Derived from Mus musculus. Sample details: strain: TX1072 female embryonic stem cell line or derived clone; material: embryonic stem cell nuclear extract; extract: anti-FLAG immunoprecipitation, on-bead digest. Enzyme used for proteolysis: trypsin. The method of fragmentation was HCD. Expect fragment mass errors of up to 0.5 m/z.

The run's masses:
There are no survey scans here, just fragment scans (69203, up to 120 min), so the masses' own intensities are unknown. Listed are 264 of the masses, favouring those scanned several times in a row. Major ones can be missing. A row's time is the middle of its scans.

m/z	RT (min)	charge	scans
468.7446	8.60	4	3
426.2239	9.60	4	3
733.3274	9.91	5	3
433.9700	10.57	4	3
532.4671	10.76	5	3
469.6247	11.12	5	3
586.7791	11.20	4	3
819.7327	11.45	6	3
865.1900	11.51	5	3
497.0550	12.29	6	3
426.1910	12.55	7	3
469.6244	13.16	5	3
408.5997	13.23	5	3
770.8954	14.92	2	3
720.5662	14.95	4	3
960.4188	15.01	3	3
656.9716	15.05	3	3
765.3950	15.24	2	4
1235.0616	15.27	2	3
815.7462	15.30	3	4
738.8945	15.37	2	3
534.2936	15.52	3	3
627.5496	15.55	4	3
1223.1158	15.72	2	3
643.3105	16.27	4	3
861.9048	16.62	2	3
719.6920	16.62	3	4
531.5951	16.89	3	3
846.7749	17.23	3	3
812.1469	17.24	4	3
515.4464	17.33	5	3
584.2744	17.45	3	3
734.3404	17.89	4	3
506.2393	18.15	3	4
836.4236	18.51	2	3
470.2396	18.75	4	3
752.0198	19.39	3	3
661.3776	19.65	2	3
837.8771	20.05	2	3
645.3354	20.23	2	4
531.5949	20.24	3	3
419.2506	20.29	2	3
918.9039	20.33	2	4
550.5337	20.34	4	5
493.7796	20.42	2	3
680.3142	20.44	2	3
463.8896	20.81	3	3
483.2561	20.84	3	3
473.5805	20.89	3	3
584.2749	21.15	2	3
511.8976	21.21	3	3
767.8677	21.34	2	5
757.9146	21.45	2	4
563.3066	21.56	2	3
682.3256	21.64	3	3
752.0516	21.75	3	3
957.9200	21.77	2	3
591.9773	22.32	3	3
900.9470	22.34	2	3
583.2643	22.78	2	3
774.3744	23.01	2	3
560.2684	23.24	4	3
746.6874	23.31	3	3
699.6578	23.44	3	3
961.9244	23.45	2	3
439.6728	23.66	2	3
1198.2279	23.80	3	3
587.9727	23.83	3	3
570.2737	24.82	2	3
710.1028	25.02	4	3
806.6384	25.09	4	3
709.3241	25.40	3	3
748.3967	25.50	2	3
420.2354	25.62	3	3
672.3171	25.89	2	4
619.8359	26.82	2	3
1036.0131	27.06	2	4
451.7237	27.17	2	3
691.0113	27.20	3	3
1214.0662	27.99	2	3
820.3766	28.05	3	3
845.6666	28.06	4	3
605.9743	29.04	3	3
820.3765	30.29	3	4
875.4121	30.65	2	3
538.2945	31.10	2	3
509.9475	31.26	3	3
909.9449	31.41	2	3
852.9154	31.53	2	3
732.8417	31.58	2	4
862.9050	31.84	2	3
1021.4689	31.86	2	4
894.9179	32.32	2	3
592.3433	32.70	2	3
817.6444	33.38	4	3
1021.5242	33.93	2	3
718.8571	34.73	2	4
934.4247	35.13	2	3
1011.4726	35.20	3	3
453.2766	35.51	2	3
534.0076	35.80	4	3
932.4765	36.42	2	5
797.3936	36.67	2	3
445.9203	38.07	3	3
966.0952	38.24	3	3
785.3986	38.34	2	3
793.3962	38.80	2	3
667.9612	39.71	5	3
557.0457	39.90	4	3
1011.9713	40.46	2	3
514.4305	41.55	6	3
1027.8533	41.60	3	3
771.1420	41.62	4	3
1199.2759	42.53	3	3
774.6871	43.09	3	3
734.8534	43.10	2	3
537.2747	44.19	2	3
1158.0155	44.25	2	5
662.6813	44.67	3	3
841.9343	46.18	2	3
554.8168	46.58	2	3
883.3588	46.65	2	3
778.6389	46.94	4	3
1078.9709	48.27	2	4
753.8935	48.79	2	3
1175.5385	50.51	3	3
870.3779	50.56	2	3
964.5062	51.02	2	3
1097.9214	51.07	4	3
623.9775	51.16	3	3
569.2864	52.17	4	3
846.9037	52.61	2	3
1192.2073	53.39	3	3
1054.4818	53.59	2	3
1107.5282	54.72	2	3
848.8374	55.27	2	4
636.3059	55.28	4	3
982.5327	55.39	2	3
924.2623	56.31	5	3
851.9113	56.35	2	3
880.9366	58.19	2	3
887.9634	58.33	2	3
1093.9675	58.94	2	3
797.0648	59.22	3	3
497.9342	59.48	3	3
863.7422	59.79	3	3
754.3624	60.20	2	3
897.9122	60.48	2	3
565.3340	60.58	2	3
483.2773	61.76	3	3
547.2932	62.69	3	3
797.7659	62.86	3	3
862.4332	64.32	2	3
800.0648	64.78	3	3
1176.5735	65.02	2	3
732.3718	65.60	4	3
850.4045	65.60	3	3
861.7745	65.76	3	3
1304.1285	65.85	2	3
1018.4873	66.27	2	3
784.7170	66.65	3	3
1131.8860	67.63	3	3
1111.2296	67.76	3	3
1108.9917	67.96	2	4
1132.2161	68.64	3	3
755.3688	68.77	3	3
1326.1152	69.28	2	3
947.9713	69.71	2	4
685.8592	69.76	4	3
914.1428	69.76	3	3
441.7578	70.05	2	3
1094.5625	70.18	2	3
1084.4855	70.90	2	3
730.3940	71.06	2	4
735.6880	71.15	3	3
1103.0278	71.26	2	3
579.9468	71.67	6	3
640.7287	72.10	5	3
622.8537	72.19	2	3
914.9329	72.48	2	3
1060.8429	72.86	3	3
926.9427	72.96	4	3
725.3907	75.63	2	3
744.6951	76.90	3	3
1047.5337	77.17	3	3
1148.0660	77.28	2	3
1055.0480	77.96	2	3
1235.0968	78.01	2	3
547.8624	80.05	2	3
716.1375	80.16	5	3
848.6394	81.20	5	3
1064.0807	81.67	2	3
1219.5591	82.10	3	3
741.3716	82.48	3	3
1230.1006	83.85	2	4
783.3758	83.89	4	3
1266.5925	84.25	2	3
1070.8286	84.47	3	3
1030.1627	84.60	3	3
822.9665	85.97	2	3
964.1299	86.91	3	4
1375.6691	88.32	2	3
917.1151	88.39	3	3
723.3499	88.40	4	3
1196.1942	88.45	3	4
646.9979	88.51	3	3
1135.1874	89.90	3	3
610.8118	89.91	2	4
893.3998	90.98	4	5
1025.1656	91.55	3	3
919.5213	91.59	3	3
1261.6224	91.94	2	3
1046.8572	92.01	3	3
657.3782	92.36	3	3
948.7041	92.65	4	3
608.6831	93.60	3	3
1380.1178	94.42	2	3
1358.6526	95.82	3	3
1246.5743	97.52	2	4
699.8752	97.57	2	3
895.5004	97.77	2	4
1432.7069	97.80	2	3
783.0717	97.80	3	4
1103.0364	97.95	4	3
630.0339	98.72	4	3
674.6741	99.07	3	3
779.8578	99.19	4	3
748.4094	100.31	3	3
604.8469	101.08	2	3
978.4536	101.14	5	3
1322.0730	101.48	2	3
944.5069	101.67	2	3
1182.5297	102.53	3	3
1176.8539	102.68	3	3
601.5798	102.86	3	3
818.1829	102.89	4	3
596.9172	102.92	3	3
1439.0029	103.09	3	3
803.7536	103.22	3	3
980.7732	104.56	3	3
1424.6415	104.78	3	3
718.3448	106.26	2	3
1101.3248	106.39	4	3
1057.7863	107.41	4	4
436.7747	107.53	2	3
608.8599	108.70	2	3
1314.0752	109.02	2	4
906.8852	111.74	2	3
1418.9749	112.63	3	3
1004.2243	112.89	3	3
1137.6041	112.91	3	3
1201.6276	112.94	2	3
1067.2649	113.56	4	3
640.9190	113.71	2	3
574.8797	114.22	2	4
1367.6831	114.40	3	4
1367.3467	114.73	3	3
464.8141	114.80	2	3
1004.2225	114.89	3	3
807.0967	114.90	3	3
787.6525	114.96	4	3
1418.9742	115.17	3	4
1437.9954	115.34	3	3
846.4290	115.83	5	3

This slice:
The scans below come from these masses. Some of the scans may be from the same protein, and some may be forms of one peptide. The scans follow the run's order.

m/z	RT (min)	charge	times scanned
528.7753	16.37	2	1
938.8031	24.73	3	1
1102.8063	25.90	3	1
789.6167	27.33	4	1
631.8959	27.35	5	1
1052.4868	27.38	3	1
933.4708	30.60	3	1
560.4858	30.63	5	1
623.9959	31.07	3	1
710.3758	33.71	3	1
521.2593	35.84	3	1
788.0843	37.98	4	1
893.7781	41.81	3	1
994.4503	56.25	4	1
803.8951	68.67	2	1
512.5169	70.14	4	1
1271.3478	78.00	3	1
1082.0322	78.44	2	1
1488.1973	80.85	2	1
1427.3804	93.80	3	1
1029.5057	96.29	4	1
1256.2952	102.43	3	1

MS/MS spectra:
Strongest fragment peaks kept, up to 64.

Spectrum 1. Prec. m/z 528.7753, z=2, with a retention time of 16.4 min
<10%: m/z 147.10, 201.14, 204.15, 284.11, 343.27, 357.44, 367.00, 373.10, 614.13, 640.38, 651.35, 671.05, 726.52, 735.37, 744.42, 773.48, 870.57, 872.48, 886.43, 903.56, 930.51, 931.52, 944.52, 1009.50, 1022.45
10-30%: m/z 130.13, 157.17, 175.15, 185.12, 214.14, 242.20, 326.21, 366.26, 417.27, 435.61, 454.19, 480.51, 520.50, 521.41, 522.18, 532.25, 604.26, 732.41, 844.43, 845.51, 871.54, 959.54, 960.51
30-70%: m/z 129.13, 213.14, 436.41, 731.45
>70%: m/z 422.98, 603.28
Top candidate: PDLKADNQR (99%)
Protein: Protein phosphatase 1 regulatory subunit 12A (Ppp1r12a, Q9DBR7)
Peak assignments:
  175.15 y1
  417.27 y3
  532.25 y4
  603.28 y5
  731.45 y6
  366.26 y6++
  844.43 y7
  422.98 y7++
  959.54 y8
  480.51 y8++
  213.14 b2
  326.21 b3
  454.19 b4
  640.38 b6
  157.17 y1-H2O
  185.12 a2
  604.26 y5 M+1
  732.41 y6 M+1
  845.51 y7 M+1
  960.51 y8 M+1

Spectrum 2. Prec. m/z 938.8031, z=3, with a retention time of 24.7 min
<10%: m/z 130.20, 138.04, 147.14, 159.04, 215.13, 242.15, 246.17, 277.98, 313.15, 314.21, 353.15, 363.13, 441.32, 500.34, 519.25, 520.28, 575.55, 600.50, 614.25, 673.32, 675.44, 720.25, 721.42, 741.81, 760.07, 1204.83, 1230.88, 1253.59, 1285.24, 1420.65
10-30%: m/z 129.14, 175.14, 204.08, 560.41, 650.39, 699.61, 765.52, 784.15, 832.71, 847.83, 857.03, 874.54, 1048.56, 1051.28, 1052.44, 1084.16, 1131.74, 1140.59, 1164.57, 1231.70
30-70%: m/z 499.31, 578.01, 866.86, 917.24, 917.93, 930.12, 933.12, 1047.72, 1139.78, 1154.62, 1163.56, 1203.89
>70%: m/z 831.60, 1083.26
Top candidate: TGSYGALAEISASKEAQKEKDTAGVM(+15.99)R (90%)
Protein: Protein phosphatase 1 regulatory subunit 12A (Ppp1r12a, Q9DBR7)
Peak assignments:
  175.14 y1
  765.52 y7
  675.44 y12++
  847.83 y15++
  1047.72 y19++
  1139.78 y21++
  784.15 y22+++
  1203.89 y23++
  1285.24 y24++
  159.04 b2
  246.17 b3
  519.25 b6-H2O
  650.39 y6 or b7
  760.07 b16-H2O++ or y21+++
  1083.26 y20++ or b21++
  933.12 precursor-H2O+++

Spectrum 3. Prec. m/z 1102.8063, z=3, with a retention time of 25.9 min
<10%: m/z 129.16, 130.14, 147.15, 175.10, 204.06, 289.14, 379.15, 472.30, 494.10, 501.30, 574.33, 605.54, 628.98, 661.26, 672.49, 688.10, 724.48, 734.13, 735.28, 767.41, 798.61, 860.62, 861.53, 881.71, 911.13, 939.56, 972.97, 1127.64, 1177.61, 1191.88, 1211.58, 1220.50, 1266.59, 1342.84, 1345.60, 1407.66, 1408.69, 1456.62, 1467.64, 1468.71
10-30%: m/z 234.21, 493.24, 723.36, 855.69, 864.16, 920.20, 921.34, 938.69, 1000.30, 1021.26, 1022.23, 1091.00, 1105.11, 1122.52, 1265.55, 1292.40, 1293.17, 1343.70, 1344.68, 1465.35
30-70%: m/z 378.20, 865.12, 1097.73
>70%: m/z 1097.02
Top candidate: RSTGVSFWTQDSDEN(+0.98)EQERQSDTEDGSSK (45%) or RSTGVSFWTQDSDENEQ(+0.98)ERQSDTEDGSSK (30%) or RSTGVSFWTQDSDENEQERQ(+0.98)SDTEDGSSK (10%) or RSTGVSFWTQDSDENEQERQSDTEDGSSK with an M+1 precursor (5%)
Protein: Protein phosphatase 1 regulatory subunit 12A (Ppp1r12a, Q9DBR7)
Peak assignments, taking the likeliest candidate:
  147.15 y1
  234.21 y2
  378.20 y4
  493.24 y5
  723.36 y7
  605.54 y11++
  1021.26 y18++
  501.30 b5
  735.28 b7
  1265.55 b11
  1467.64 b13
  1127.64 b19++
  1191.88 b20++
  1292.40 b22++
  1407.66 b24++
  938.69 b24+++
  1465.35 b25++
  129.16 a1
  1122.52 a10
  1097.02 precursor-H2O+++
  379.15 y4 M+1
  494.10 y5 M+1
  724.48 y7 M+1
  1266.59 b11 M+1
  1468.71 b13 M+1

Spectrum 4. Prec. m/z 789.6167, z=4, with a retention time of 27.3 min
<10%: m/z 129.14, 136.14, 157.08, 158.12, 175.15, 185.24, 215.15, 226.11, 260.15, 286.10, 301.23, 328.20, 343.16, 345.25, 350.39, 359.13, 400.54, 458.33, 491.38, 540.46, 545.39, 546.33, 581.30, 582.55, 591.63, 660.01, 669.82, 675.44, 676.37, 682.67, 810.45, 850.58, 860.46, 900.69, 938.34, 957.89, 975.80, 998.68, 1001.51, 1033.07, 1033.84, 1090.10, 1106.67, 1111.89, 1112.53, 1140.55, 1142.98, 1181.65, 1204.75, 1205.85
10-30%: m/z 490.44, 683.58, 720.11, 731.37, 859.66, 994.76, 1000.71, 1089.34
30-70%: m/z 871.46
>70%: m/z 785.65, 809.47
Top candidate: RETQTDSVSRYDSSSTSSSDRYDSLLGR (99%)
Protein: Protein phosphatase 1 regulatory subunit 12A (Ppp1r12a, Q9DBR7)
Peak assignments:
  175.15 y1
  545.39 y5
  490.44 y8++
  1181.65 y10
  859.66 y16++
  998.68 y18++
  809.47 y22+++
  1000.71 y27+++
  731.37 b6
  720.11 b12++
  1089.34 b20++
  871.46 b23+++
  158.12 y1-NH3
  994.76 b27+++ or y27-H2O+++
  136.14 imm(Y)
  546.33 y5 M+1

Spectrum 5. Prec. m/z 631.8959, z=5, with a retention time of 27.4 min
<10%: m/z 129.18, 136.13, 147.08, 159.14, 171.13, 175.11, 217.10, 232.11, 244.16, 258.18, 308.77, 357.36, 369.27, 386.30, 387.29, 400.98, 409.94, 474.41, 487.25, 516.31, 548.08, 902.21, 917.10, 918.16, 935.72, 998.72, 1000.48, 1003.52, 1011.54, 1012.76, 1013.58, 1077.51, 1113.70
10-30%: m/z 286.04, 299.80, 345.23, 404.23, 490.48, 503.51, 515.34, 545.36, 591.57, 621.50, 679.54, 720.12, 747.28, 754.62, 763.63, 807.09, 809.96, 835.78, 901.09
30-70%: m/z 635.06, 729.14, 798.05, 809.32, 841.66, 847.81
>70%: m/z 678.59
Same neutral mass as scan 4, at another charge and at about the same time. Recurring here: scan 4's b12++, y1, y5, y8++, y18++ and y22+++.
Top candidate: RETQTDSVSRYDSSSTSSSDRYDSLLGR (99%)
Protein: Protein phosphatase 1 regulatory subunit 12A (Ppp1r12a, Q9DBR7)
Peak assignments:
  175.11 y1
  232.11 y2
  345.23 y3
  545.36 y5
  490.48 y8++
  548.08 y9++
  591.57 y10++
  635.06 y11++
  678.59 y12++
  729.14 y13++
  917.10 y17++
  998.72 y18++
  747.28 y20+++
  809.32 y22+++
  847.81 y23+++
  286.04 b2
  387.29 b3
  515.34 b4
  308.77 b5++
  409.94 b7++
  720.12 b12++
  901.09 b16++
  369.27 b3-H2O
  798.05 b14-H2O++
  129.18 a1
  487.25 a4
  763.63 b13++ or y14-H2O++
  807.09 b14++ or y15-H2O++
  841.66 b15-H2O++ or y23-H2O+++
  136.13 imm(Y)
  516.31 b4 M+1

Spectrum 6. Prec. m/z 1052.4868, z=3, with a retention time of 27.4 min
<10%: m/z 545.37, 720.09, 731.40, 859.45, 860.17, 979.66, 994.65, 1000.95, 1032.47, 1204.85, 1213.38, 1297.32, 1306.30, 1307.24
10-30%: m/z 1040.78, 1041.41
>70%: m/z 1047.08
Top candidate: RETQTDSVSRYDSSSTSSSDRYDSLLGR (60%)
Protein: Protein phosphatase 1 regulatory subunit 12A (Ppp1r12a, Q9DBR7), if the peptide is right
Peak assignments:
  545.37 y5
  979.66 y8
  1213.38 y22++
  731.40 b6
  1306.30 b23++

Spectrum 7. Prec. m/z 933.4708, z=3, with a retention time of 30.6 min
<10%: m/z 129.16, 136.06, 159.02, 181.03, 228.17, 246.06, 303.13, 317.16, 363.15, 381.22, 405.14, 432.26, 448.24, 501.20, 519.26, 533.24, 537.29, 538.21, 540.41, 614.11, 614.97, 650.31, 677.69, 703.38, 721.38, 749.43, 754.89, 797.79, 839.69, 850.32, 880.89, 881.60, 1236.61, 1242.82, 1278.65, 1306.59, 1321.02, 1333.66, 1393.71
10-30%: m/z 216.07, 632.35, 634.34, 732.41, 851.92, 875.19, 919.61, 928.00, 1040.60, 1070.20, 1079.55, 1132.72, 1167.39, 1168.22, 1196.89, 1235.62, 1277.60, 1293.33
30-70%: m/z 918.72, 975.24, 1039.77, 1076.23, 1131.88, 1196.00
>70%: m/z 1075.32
Against scan 2, this peptide measures about 16.00 Da lighter. Shared peaks include scan 2's b2 and b3. Moved by the same mass, divided by the ion's charge: scan 2's y7 to 749.43, y15++ to 839.69, y19++ to 1039.77, y21++ to 1131.88, y23++ to 1196.00.
Top candidate: TGSYGALAEISASKEAQKEKDTAGVMR (99%)
Protein: Protein phosphatase 1 regulatory subunit 12A (Ppp1r12a, Q9DBR7)
Peak assignments:
  405.14 y3
  533.24 y5
  634.34 y6
  749.43 y7
  1333.66 y12
  839.69 y15++
  875.19 y16++
  918.72 y17++
  975.24 y18++
  1039.77 y19++
  1075.32 y20++
  1131.88 y21++
  754.89 y21+++
  1167.39 y22++
  1196.00 y23++
  797.79 y23+++
  1277.60 y24++
  851.92 y24+++
  1321.02 y25++
  880.89 y25+++
  159.02 b2
  246.06 b3
  537.29 b6
  650.31 b7
  721.38 b8
  850.32 b9
  228.17 b3-H2O
  448.24 b5-H2O
  519.26 b6-H2O
  632.35 b7-H2O
  703.38 b8-H2O
  381.22 a4
  136.06 imm(Y)

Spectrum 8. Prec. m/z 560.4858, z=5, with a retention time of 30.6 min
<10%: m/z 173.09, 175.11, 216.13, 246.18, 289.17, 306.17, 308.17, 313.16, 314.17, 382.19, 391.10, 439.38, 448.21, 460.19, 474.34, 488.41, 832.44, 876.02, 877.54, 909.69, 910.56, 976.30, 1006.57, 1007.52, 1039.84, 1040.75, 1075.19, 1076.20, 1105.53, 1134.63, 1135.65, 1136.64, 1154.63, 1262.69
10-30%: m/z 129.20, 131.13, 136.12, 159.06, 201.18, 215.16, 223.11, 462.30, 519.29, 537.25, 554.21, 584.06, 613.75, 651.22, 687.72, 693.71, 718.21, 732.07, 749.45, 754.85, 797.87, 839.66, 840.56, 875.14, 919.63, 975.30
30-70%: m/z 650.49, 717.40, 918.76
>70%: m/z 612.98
The same neutral mass as scan 7, at another charge and at about the same time. Shared peaks include that scan's y15++, y16++, y17++, y18++, y19++, y20++, y21+++ and y23+++.
Top candidate: TGSYGALAEISASKEAQKEKDTAGVMR (99%)
Protein: Protein phosphatase 1 regulatory subunit 12A (Ppp1r12a, Q9DBR7)
Peak assignments:
  175.11 y1
  306.17 y2
  462.30 y4
  749.45 y7
  877.54 y8
  439.38 y8++
  1006.57 y9
  1134.63 y10
  1262.69 y11
  732.07 y13++
  488.41 y13+++
  839.66 y15++
  875.14 y16++
  584.06 y16+++
  918.76 y17++
  612.98 y17+++
  975.30 y18++
  1039.84 y19++
  693.71 y19+++
  1075.19 y20++
  717.40 y20+++
  754.85 y21+++
  797.87 y23+++
  159.06 b2
  246.18 b3
  537.25 b6
  289.17 y2-NH3
  909.69 y17-H2O++
  391.10 b4-H2O
  448.21 b5-H2O
  519.29 b6-H2O
  832.44 b9-H2O
  131.13 a2
  650.49 b7 or y18+++
  136.12 imm(Y)
  1007.52 y9 M+1
  1135.65 y10 M+1

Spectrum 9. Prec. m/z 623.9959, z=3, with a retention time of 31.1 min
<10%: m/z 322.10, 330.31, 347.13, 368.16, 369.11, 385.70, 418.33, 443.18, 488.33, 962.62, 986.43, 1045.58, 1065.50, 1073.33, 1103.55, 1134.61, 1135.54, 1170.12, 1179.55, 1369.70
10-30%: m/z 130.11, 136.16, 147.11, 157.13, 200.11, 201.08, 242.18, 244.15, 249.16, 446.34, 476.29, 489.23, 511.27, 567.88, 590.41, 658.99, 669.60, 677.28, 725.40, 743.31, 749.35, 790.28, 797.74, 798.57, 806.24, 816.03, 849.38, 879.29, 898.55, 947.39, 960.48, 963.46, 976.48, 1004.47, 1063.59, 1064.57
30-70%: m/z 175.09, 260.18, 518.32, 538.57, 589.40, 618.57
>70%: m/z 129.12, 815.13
Top candidate: LKAQLHDTNMELTDLK (99%)
Protein: Protein phosphatase 1 regulatory subunit 12A (Ppp1r12a, Q9DBR7)
Peak assignments:
  147.11 y1
  260.18 y2
  476.29 y4
  589.40 y5
  849.38 y7
  963.46 y8
  1179.55 y10
  658.99 y11++
  815.13 y14++
  879.29 y15++
  242.18 b2
  157.13 b3++
  511.27 b9++
  129.12 y1-H2O
  1134.61 b10-H2O
  567.88 b10-H2O++

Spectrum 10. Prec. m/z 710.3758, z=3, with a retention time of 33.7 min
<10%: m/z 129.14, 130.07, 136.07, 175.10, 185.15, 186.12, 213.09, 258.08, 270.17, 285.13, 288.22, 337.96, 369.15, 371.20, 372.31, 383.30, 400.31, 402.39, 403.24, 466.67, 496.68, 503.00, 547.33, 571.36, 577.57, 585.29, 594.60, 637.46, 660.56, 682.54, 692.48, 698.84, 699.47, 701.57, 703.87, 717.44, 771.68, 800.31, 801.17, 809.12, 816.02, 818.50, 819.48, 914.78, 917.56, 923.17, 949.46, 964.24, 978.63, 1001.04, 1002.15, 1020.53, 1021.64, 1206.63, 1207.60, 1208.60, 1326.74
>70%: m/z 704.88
Top candidate: QGVDIEAARKEEERVMLR (99%)
Protein: Protein phosphatase 1 regulatory subunit 12A (Ppp1r12a, Q9DBR7)
Peak assignments:
  175.10 y1
  577.57 y14+++
  923.17 y15++
  1001.04 y17++

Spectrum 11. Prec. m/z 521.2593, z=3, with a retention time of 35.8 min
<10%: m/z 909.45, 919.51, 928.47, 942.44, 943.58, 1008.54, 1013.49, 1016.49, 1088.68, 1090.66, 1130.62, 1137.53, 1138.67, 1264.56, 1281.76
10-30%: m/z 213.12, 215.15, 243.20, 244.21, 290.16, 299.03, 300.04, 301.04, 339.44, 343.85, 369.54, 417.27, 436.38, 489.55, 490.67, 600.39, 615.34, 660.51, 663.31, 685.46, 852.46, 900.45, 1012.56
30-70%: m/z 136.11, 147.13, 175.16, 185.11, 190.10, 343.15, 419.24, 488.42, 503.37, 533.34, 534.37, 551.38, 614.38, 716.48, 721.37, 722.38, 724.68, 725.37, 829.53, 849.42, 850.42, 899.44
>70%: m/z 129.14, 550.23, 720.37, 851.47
Top candidate: LSREQVEGLMEDR (99%)
Protein: Coiled-coil domain-containing protein 77 (Ccdc77, Q9CZH8)
Peak assignments:
  175.16 y1
  290.16 y2
  419.24 y3
  550.23 y4
  663.31 y5
  720.37 y6
  849.42 y7
  724.68 y12++
  614.38 b5
  899.44 b8
  1012.56 b9
  685.46 b12-H2O++ or a6
  551.38 y4 M+1
  615.34 b5 M+1
  721.37 y6 M+1
  900.45 b8 M+1
  1013.49 b9 M+1

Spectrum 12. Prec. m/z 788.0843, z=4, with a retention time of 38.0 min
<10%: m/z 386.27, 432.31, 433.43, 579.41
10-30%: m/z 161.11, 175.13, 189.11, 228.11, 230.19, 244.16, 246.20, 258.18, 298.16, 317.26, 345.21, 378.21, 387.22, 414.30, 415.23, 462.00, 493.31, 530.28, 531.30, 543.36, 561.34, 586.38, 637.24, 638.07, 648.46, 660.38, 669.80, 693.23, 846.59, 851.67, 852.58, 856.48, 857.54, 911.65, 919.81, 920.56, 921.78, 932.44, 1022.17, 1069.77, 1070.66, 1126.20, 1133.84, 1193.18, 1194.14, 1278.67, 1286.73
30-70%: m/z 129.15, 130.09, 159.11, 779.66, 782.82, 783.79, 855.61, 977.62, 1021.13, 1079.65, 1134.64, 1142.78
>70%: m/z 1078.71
Top candidate: STGVSFWTQDSDENEQERQSDTEDGSSK (99%)
Protein: Protein phosphatase 1 regulatory subunit 12A (Ppp1r12a, Q9DBR7)
Peak assignments:
  378.21 y4
  493.31 y5
  669.80 y12++
  855.61 y15++
  919.81 y16++
  977.62 y17++
  1021.13 y18++
  1078.71 y19++
  1142.78 y20++
  1193.18 y21++
  189.11 b2
  246.20 b3
  345.21 b4
  432.31 b5
  579.41 b6
  129.15 y1-H2O
  130.09 y1-NH3
  228.11 b3-H2O
  414.30 b5-H2O
  561.34 b6-H2O
  161.11 a2 or y3++
  159.11 imm(W)

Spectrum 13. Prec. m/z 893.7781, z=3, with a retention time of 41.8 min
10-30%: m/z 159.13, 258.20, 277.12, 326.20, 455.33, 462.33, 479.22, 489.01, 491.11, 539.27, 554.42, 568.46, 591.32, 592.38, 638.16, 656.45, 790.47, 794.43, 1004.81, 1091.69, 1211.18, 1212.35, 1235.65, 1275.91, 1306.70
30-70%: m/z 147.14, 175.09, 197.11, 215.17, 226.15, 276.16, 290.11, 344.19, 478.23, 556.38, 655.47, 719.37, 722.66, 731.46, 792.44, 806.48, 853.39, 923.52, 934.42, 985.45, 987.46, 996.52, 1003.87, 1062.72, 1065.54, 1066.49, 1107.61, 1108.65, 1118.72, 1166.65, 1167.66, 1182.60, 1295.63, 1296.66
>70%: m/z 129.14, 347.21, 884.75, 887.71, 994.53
Top candidate: unassigned

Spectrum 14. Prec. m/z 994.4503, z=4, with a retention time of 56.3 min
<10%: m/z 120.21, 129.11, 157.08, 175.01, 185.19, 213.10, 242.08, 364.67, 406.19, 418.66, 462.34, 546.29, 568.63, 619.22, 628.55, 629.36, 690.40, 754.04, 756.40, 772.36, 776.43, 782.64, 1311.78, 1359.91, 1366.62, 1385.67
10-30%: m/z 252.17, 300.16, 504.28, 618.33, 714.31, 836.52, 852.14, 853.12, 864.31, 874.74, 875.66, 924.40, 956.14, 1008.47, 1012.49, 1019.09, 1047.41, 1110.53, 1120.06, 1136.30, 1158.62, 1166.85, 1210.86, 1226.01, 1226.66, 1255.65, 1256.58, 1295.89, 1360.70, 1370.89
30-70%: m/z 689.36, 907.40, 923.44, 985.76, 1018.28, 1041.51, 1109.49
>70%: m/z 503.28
Top candidate: SPDPEMVPRGS(+79.97)PVRHSPPELSQEEFGESFADPGSSR (50%) or SPDPEMVPRGSPVRHS(+79.97)PPELSQEEFGESFADPGSSR (30%)
Positional isomers that this scan does not fully resolve.
Protein: Protein transport protein Sec16A (Sec16a, E9QAT4), if the peptide is right
Peak assignments, taking the likeliest candidate:
  406.19 y4
  503.28 y5
  252.17 y5++
  618.33 y6
  689.36 y7
  836.52 y8
  418.66 y8++
  923.44 y9
  462.34 y9++
  1109.49 y11
  1256.58 y12
  1385.67 y13
  1226.01 y33+++
  185.19 b2
  300.16 b3
  756.40 b7
  1295.89 b23++
  864.31 b23+++
  907.40 b24+++
  1047.41 b28+++
  1120.06 b30+++
  568.63 b11-H3PO4++
  157.08 a2
  1018.28 b19-H3PO4++ or b27+++
  1041.51 y28+++ or y29-H3PO4+++
  120.21 imm(F)
  504.28 y5 M+1
  619.22 y6 M+1
  690.40 y7 M+1
  924.40 y9 M+1
  1110.53 y11 M+1

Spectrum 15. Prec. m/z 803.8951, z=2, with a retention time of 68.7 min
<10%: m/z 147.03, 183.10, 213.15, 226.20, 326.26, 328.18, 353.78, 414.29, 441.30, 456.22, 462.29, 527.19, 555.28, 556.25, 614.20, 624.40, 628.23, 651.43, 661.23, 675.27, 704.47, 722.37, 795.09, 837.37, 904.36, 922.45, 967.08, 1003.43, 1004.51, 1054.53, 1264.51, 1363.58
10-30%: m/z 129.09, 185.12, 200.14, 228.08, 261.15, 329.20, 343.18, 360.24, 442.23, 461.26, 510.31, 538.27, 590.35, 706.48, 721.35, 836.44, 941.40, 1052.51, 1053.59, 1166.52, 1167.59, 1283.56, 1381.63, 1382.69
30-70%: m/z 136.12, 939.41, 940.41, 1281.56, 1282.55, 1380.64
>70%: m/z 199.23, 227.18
Top candidate: ILVDNLCDMETVNK (99%)
Protein: Protein phosphatase 1 regulatory subunit 12A (Ppp1r12a, Q9DBR7)
Peak assignments:
  147.03 y1
  261.15 y2
  360.24 y3
  461.26 y4
  590.35 y5
  721.35 y6
  836.44 y7
  939.41 y8
  1052.51 y9
  1166.52 y10
  1281.56 y11
  1380.64 y12
  227.18 b2
  326.26 b3
  441.30 b4
  555.28 b5
  129.09 y1-H2O
  343.18 y3-NH3
  704.47 y6-NH3
  922.45 y8-NH3
  1264.51 y11-NH3
  1363.58 y12-NH3
  538.27 b5-NH3
  651.43 b6-NH3
  199.23 a2
  795.09 precursor-H2O++
  462.29 y4 M+1
  722.37 y6 M+1
  837.37 y7 M+1
  940.41 y8 M+1
  1053.59 y9 M+1
  1167.59 y10 M+1
  1282.55 y11 M+1
  1381.63 y12 M+1

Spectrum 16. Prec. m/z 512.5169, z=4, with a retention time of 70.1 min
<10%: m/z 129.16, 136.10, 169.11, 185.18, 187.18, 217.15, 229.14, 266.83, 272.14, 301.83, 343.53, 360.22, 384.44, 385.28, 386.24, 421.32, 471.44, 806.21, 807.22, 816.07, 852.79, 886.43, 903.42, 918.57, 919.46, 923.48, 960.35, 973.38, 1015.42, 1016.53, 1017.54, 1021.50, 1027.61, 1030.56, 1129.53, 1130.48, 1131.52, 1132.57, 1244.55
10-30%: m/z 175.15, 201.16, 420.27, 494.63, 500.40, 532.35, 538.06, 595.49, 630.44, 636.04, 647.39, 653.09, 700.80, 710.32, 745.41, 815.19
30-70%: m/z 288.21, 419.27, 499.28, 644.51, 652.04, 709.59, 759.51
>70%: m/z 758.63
Top candidate: DRLNMDLDRASLDLMIR (99%)
Protein: Wings apart-like protein homolog (Wapl, Q65Z40)
Peak assignments:
  175.15 y1
  288.21 y2
  419.27 y3
  532.35 y4
  266.83 y4++
  647.39 y5
  918.57 y8
  538.06 y9++
  595.49 y10++
  652.04 y11++
  709.59 y12++
  272.14 b2
  385.28 b3
  499.28 b4
  745.41 b6
  973.38 b8
  1129.53 b9
  644.51 b11++
  758.63 b13++
  815.19 b14++
  630.44 b5 or y5-NH3
  420.27 y3 M+1
  500.40 b4 M+1

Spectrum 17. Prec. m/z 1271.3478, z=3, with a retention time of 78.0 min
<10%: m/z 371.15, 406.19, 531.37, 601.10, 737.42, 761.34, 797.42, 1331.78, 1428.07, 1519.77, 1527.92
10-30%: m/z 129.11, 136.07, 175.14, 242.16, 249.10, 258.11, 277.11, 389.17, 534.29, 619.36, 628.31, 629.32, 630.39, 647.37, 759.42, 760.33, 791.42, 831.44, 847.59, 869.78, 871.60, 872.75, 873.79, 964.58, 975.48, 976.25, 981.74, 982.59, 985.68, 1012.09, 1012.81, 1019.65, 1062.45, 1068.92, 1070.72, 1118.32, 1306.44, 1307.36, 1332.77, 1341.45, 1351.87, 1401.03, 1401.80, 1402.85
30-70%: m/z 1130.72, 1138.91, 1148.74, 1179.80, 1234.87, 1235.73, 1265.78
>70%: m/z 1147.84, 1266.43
Top candidate: LYEQILAENEKLKAQLHDTNMELTDLKLQLEK (90%)
Protein: Protein phosphatase 1 regulatory subunit 12A (Ppp1r12a, Q9DBR7)
Peak assignments:
  389.17 y3
  630.39 y5
  871.60 y7
  601.10 y10++
  964.58 y16++
  277.11 b2
  406.19 b3
  534.29 b4
  647.37 b5
  760.33 b6
  831.44 b7
  1331.78 b11
  1527.92 b26++
  129.11 y1-H2O
  258.11 y2-H2O
  1070.72 y9-NH3
  249.10 a2
  619.36 a5
  629.32 b5-H2O or b16+++
  1265.78 precursor-H2O+++
  136.07 imm(Y)
  761.34 b6 M+1

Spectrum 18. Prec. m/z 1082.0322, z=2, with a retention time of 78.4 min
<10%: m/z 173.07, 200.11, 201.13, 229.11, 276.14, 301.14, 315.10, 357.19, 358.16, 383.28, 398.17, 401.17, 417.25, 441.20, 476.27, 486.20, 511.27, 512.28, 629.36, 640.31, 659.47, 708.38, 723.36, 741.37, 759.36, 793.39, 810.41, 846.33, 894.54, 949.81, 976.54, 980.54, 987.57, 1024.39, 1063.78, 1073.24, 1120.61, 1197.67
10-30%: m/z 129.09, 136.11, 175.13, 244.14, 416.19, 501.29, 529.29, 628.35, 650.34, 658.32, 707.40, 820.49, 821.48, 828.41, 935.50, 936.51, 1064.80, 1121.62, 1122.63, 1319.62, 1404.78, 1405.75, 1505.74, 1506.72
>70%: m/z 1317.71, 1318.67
Top candidate: TAQDLETSPVWDLGSSSLTR (99%)
Protein: Protein transport protein Sec16A (Sec16a, E9QAT4)
Peak assignments:
  175.13 y1
  276.14 y2
  476.27 y4
  650.34 y6
  707.40 y7
  820.49 y8
  935.50 y9
  1121.62 y10
  1317.71 y12
  1404.78 y13
  1505.74 y14
  173.07 b2
  301.14 b3
  416.19 b4
  529.29 b5
  658.32 b6
  759.36 b7
  846.33 b8
  398.17 b4-H2O
  511.27 b5-H2O
  640.31 b6-H2O
  741.37 b7-H2O
  828.41 b8-H2O
  501.29 a5
  1073.24 precursor-H2O++
  417.25 b4 M+1
  708.38 y7 M+1
  821.48 y8 M+1
  936.51 y9 M+1
  1122.63 y10 M+1
  1318.67 y12 M+1
  1405.75 y13 M+1
  1506.72 y14 M+1

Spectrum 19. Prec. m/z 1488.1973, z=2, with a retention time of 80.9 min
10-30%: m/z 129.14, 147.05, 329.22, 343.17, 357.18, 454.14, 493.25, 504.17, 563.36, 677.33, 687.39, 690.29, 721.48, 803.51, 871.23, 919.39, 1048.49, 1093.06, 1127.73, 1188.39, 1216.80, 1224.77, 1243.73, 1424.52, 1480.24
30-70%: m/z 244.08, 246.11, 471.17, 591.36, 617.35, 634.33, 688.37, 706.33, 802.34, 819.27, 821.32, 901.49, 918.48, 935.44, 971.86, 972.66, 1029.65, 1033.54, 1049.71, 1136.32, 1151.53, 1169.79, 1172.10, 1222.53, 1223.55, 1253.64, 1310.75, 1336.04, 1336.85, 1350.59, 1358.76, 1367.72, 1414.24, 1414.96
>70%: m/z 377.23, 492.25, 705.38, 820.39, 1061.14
Top candidate: GADINYANVDGLTALHQACIDDNVDMVK (99%)
Protein: Protein phosphatase 1 regulatory subunit 12A (Ppp1r12a, Q9DBR7)
Peak assignments:
  147.05 y1
  246.11 y2
  377.23 y3
  492.25 y4
  591.36 y5
  820.39 y7
  935.44 y8
  1048.49 y9
  1151.53 y10
  1222.53 y11
  1350.59 y12
  1029.65 y19++
  1424.52 y26++
  244.08 b3
  357.18 b4
  471.17 b5
  634.33 b6
  819.27 b8
  918.48 b9
  1033.54 b10
  454.14 b5-NH3
  802.34 b8-NH3
  329.22 a4
  677.33 a7
  129.14 b2 or y1-H2O
  687.39 y6-H2O or b7-H2O
  688.37 b7-NH3 or y6-NH3
  705.38 y6 or b7
  1136.32 y21++ or b22++
  493.25 y4 M+1
  803.51 b8-NH3 M+1
  821.32 y7 M+1
  919.39 b9 M+1
  1223.55 y11 M+1

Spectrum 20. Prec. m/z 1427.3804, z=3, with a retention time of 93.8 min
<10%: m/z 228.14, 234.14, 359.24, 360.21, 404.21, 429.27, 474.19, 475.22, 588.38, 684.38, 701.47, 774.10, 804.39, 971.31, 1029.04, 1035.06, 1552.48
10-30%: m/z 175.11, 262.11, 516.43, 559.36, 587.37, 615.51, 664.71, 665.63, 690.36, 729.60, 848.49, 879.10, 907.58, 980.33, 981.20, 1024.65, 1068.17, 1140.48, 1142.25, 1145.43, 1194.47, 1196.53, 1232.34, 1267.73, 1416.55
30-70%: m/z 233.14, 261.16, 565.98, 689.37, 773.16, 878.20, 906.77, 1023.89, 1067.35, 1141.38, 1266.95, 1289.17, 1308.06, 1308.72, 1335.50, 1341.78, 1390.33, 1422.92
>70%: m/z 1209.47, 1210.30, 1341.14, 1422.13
Top candidate: LFVGGLNFNTDEQALEDHFSSFGPISEVVVVKDRETQR (99%)
Protein: RNA-binding protein 3 (Rbm3, O89086)
Peak assignments:
  175.11 y1
  404.21 y3
  689.37 y5
  804.39 y6
  565.98 y9++
  615.51 y10++
  729.60 y12++
  773.16 y13++
  878.20 y15++
  906.77 y16++
  980.33 y17++
  1023.89 y18++
  1067.35 y19++
  1140.48 y20++
  1209.47 y21++
  1266.95 y22++
  1035.06 y27+++
  1308.06 y35+++
  1341.14 y36+++
  261.16 b2
  474.19 b5
  587.37 b6
  701.47 b7
  848.49 b8
  1029.04 y27-H2O+++
  684.38 b7-NH3
  233.14 a2
  559.36 a6
  690.36 y5 M+1

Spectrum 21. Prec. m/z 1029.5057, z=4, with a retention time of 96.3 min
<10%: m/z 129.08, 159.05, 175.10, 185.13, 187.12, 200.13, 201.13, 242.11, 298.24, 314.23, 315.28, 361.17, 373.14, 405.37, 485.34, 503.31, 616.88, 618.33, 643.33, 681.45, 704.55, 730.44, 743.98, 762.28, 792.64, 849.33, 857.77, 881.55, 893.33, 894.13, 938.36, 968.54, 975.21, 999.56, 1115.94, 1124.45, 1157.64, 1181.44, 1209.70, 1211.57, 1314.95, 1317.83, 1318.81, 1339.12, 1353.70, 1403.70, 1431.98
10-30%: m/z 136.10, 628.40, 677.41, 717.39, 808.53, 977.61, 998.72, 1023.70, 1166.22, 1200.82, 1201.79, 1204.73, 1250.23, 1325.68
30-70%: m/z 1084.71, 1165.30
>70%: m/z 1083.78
Top candidate: KLYPSESYLQNYEVAYPDCSPVHLISEASLVDLNTR with an M+1 precursor (55%) or KLYPSESYLQN(+0.98)YEVAYPDCSPVHLISEASLVDLNTR (15%) or KLYPSESYLQ(+0.98)NYEVAYPDCSPVHLISEASLVDLNTR (5%)
Protein: Mitochondrial amidoxime reducing component 2 (Mtarc2, Q922Q1), if the peptide is right
Peak assignments, taking the likeliest candidate:
  175.10 y1
  503.31 y4
  618.33 y5
  717.39 y6
  1204.73 y11
  1317.83 y12
  977.61 y18++
  1083.78 y20++
  1165.30 y21++
  1200.82 y22++
  1250.23 y23++
  1314.95 y24++
  242.11 b2
  405.37 b3
  968.54 b8
  1209.70 b10
  743.98 b12++
  808.53 b13++
  893.33 b15++
  975.21 b16++
  1023.70 b17++
  136.10 imm(Y)
  1318.81 y12 M+1

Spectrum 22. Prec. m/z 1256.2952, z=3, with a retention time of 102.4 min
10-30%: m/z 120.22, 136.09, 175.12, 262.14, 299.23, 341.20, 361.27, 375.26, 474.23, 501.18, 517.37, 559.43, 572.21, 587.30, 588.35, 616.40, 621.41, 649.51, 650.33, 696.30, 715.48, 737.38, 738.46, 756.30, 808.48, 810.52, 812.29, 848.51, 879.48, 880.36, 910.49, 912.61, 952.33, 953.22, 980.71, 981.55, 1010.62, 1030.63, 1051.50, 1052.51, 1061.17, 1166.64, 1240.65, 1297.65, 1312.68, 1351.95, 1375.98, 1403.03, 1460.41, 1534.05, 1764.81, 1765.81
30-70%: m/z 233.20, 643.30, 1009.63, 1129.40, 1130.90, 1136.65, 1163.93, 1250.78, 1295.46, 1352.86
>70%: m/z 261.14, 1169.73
Top candidate: LFVGGLNFNTDEQ(+0.98)ALEDHFSSFGPISEVVVVKDR (35%) or LFVGGLNFNTDEQALEDHFSSFGPISEVVVVKDR with an M+1 precursor (10%)
A deamidated peptide is hard to tell from a heavier isotope of the unmodified one.
Protein: RNA-binding protein 3 (Rbm3, O89086), if the peptide is right
Peak assignments, taking the likeliest candidate:
  175.12 y1
  517.37 y4
  616.40 y5
  715.48 y6
  1030.63 y9
  572.21 y10++
  1240.65 y11
  1297.65 y12
  649.51 y12++
  1765.81 y16
  952.33 y17++
  1009.63 y18++
  1130.90 y20++
  1295.46 y23++
  1352.86 y24++
  1403.03 y25++
  1460.41 y26++
  1534.05 y27++
  1061.17 y28+++
  1136.65 y31+++
  1169.73 y32+++
  261.14 b2
  474.23 b5
  587.30 b6
  848.51 b8
  1312.68 b24++
  233.20 a2

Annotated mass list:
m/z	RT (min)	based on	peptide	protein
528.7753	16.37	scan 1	PDLKADNQR	Ppp1r12a
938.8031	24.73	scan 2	TGSYGALAEISASKEAQKEKDTAGVM(+15.99)R	Ppp1r12a
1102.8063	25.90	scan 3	RSTGVSFWTQDSDEN(+0.98)EQERQSDTEDGSSK (modification uncertain)	Ppp1r12a
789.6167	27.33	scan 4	RETQTDSVSRYDSSSTSSSDRYDSLLGR	Ppp1r12a
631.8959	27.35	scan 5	RETQTDSVSRYDSSSTSSSDRYDSLLGR	Ppp1r12a
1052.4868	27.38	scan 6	RETQTDSVSRYDSSSTSSSDRYDSLLGR (uncertain)	Ppp1r12a, if the peptide is right
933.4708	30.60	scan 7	TGSYGALAEISASKEAQKEKDTAGVMR	Ppp1r12a
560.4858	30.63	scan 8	TGSYGALAEISASKEAQKEKDTAGVMR	Ppp1r12a
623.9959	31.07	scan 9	LKAQLHDTNMELTDLK	Ppp1r12a
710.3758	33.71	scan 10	QGVDIEAARKEEERVMLR	Ppp1r12a
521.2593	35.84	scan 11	LSREQVEGLMEDR	Ccdc77
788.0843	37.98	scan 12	STGVSFWTQDSDENEQERQSDTEDGSSK	Ppp1r12a
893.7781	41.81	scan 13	unknown	-
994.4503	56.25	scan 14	SPDPEMVPRGS(+79.97)PVRHSPPELSQEEFGESFADPGSSR (only a guess)	Sec16a, if the peptide is right
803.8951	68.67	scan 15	ILVDNLCDMETVNK	Ppp1r12a
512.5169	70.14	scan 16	DRLNMDLDRASLDLMIR	Wapl
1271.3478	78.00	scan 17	LYEQILAENEKLKAQLHDTNMELTDLKLQLEK	Ppp1r12a
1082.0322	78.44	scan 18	TAQDLETSPVWDLGSSSLTR	Sec16a
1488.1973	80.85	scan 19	GADINYANVDGLTALHQACIDDNVDMVK	Ppp1r12a
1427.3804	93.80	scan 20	LFVGGLNFNTDEQALEDHFSSFGPISEVVVVKDRETQR	Rbm3
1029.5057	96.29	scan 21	KLYPSESYLQNYEVAYPDCSPVHLISEASLVDLNTR with an M+1 precursor (uncertain)	Mtarc2, if the peptide is right
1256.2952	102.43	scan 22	LFVGGLNFNTDEQ(+0.98)ALEDHFSSFGPISEVVVVKDR (only a guess)	Rbm3, if the peptide is right

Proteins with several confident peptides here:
- Scans 1, 2, 3, 4, 5, 7, 8, 9, 10, 12, 15, 17 and 19: 10 peptides of Protein phosphatase 1 regulatory subunit 12A (Ppp1r12a, Q9DBR7). These scans cover residues 63-90, 162-179, 250-263, 443-469, 850-906, 934-965 and 1004-1012 of its 1029 residues. Scan 6 may belong here too.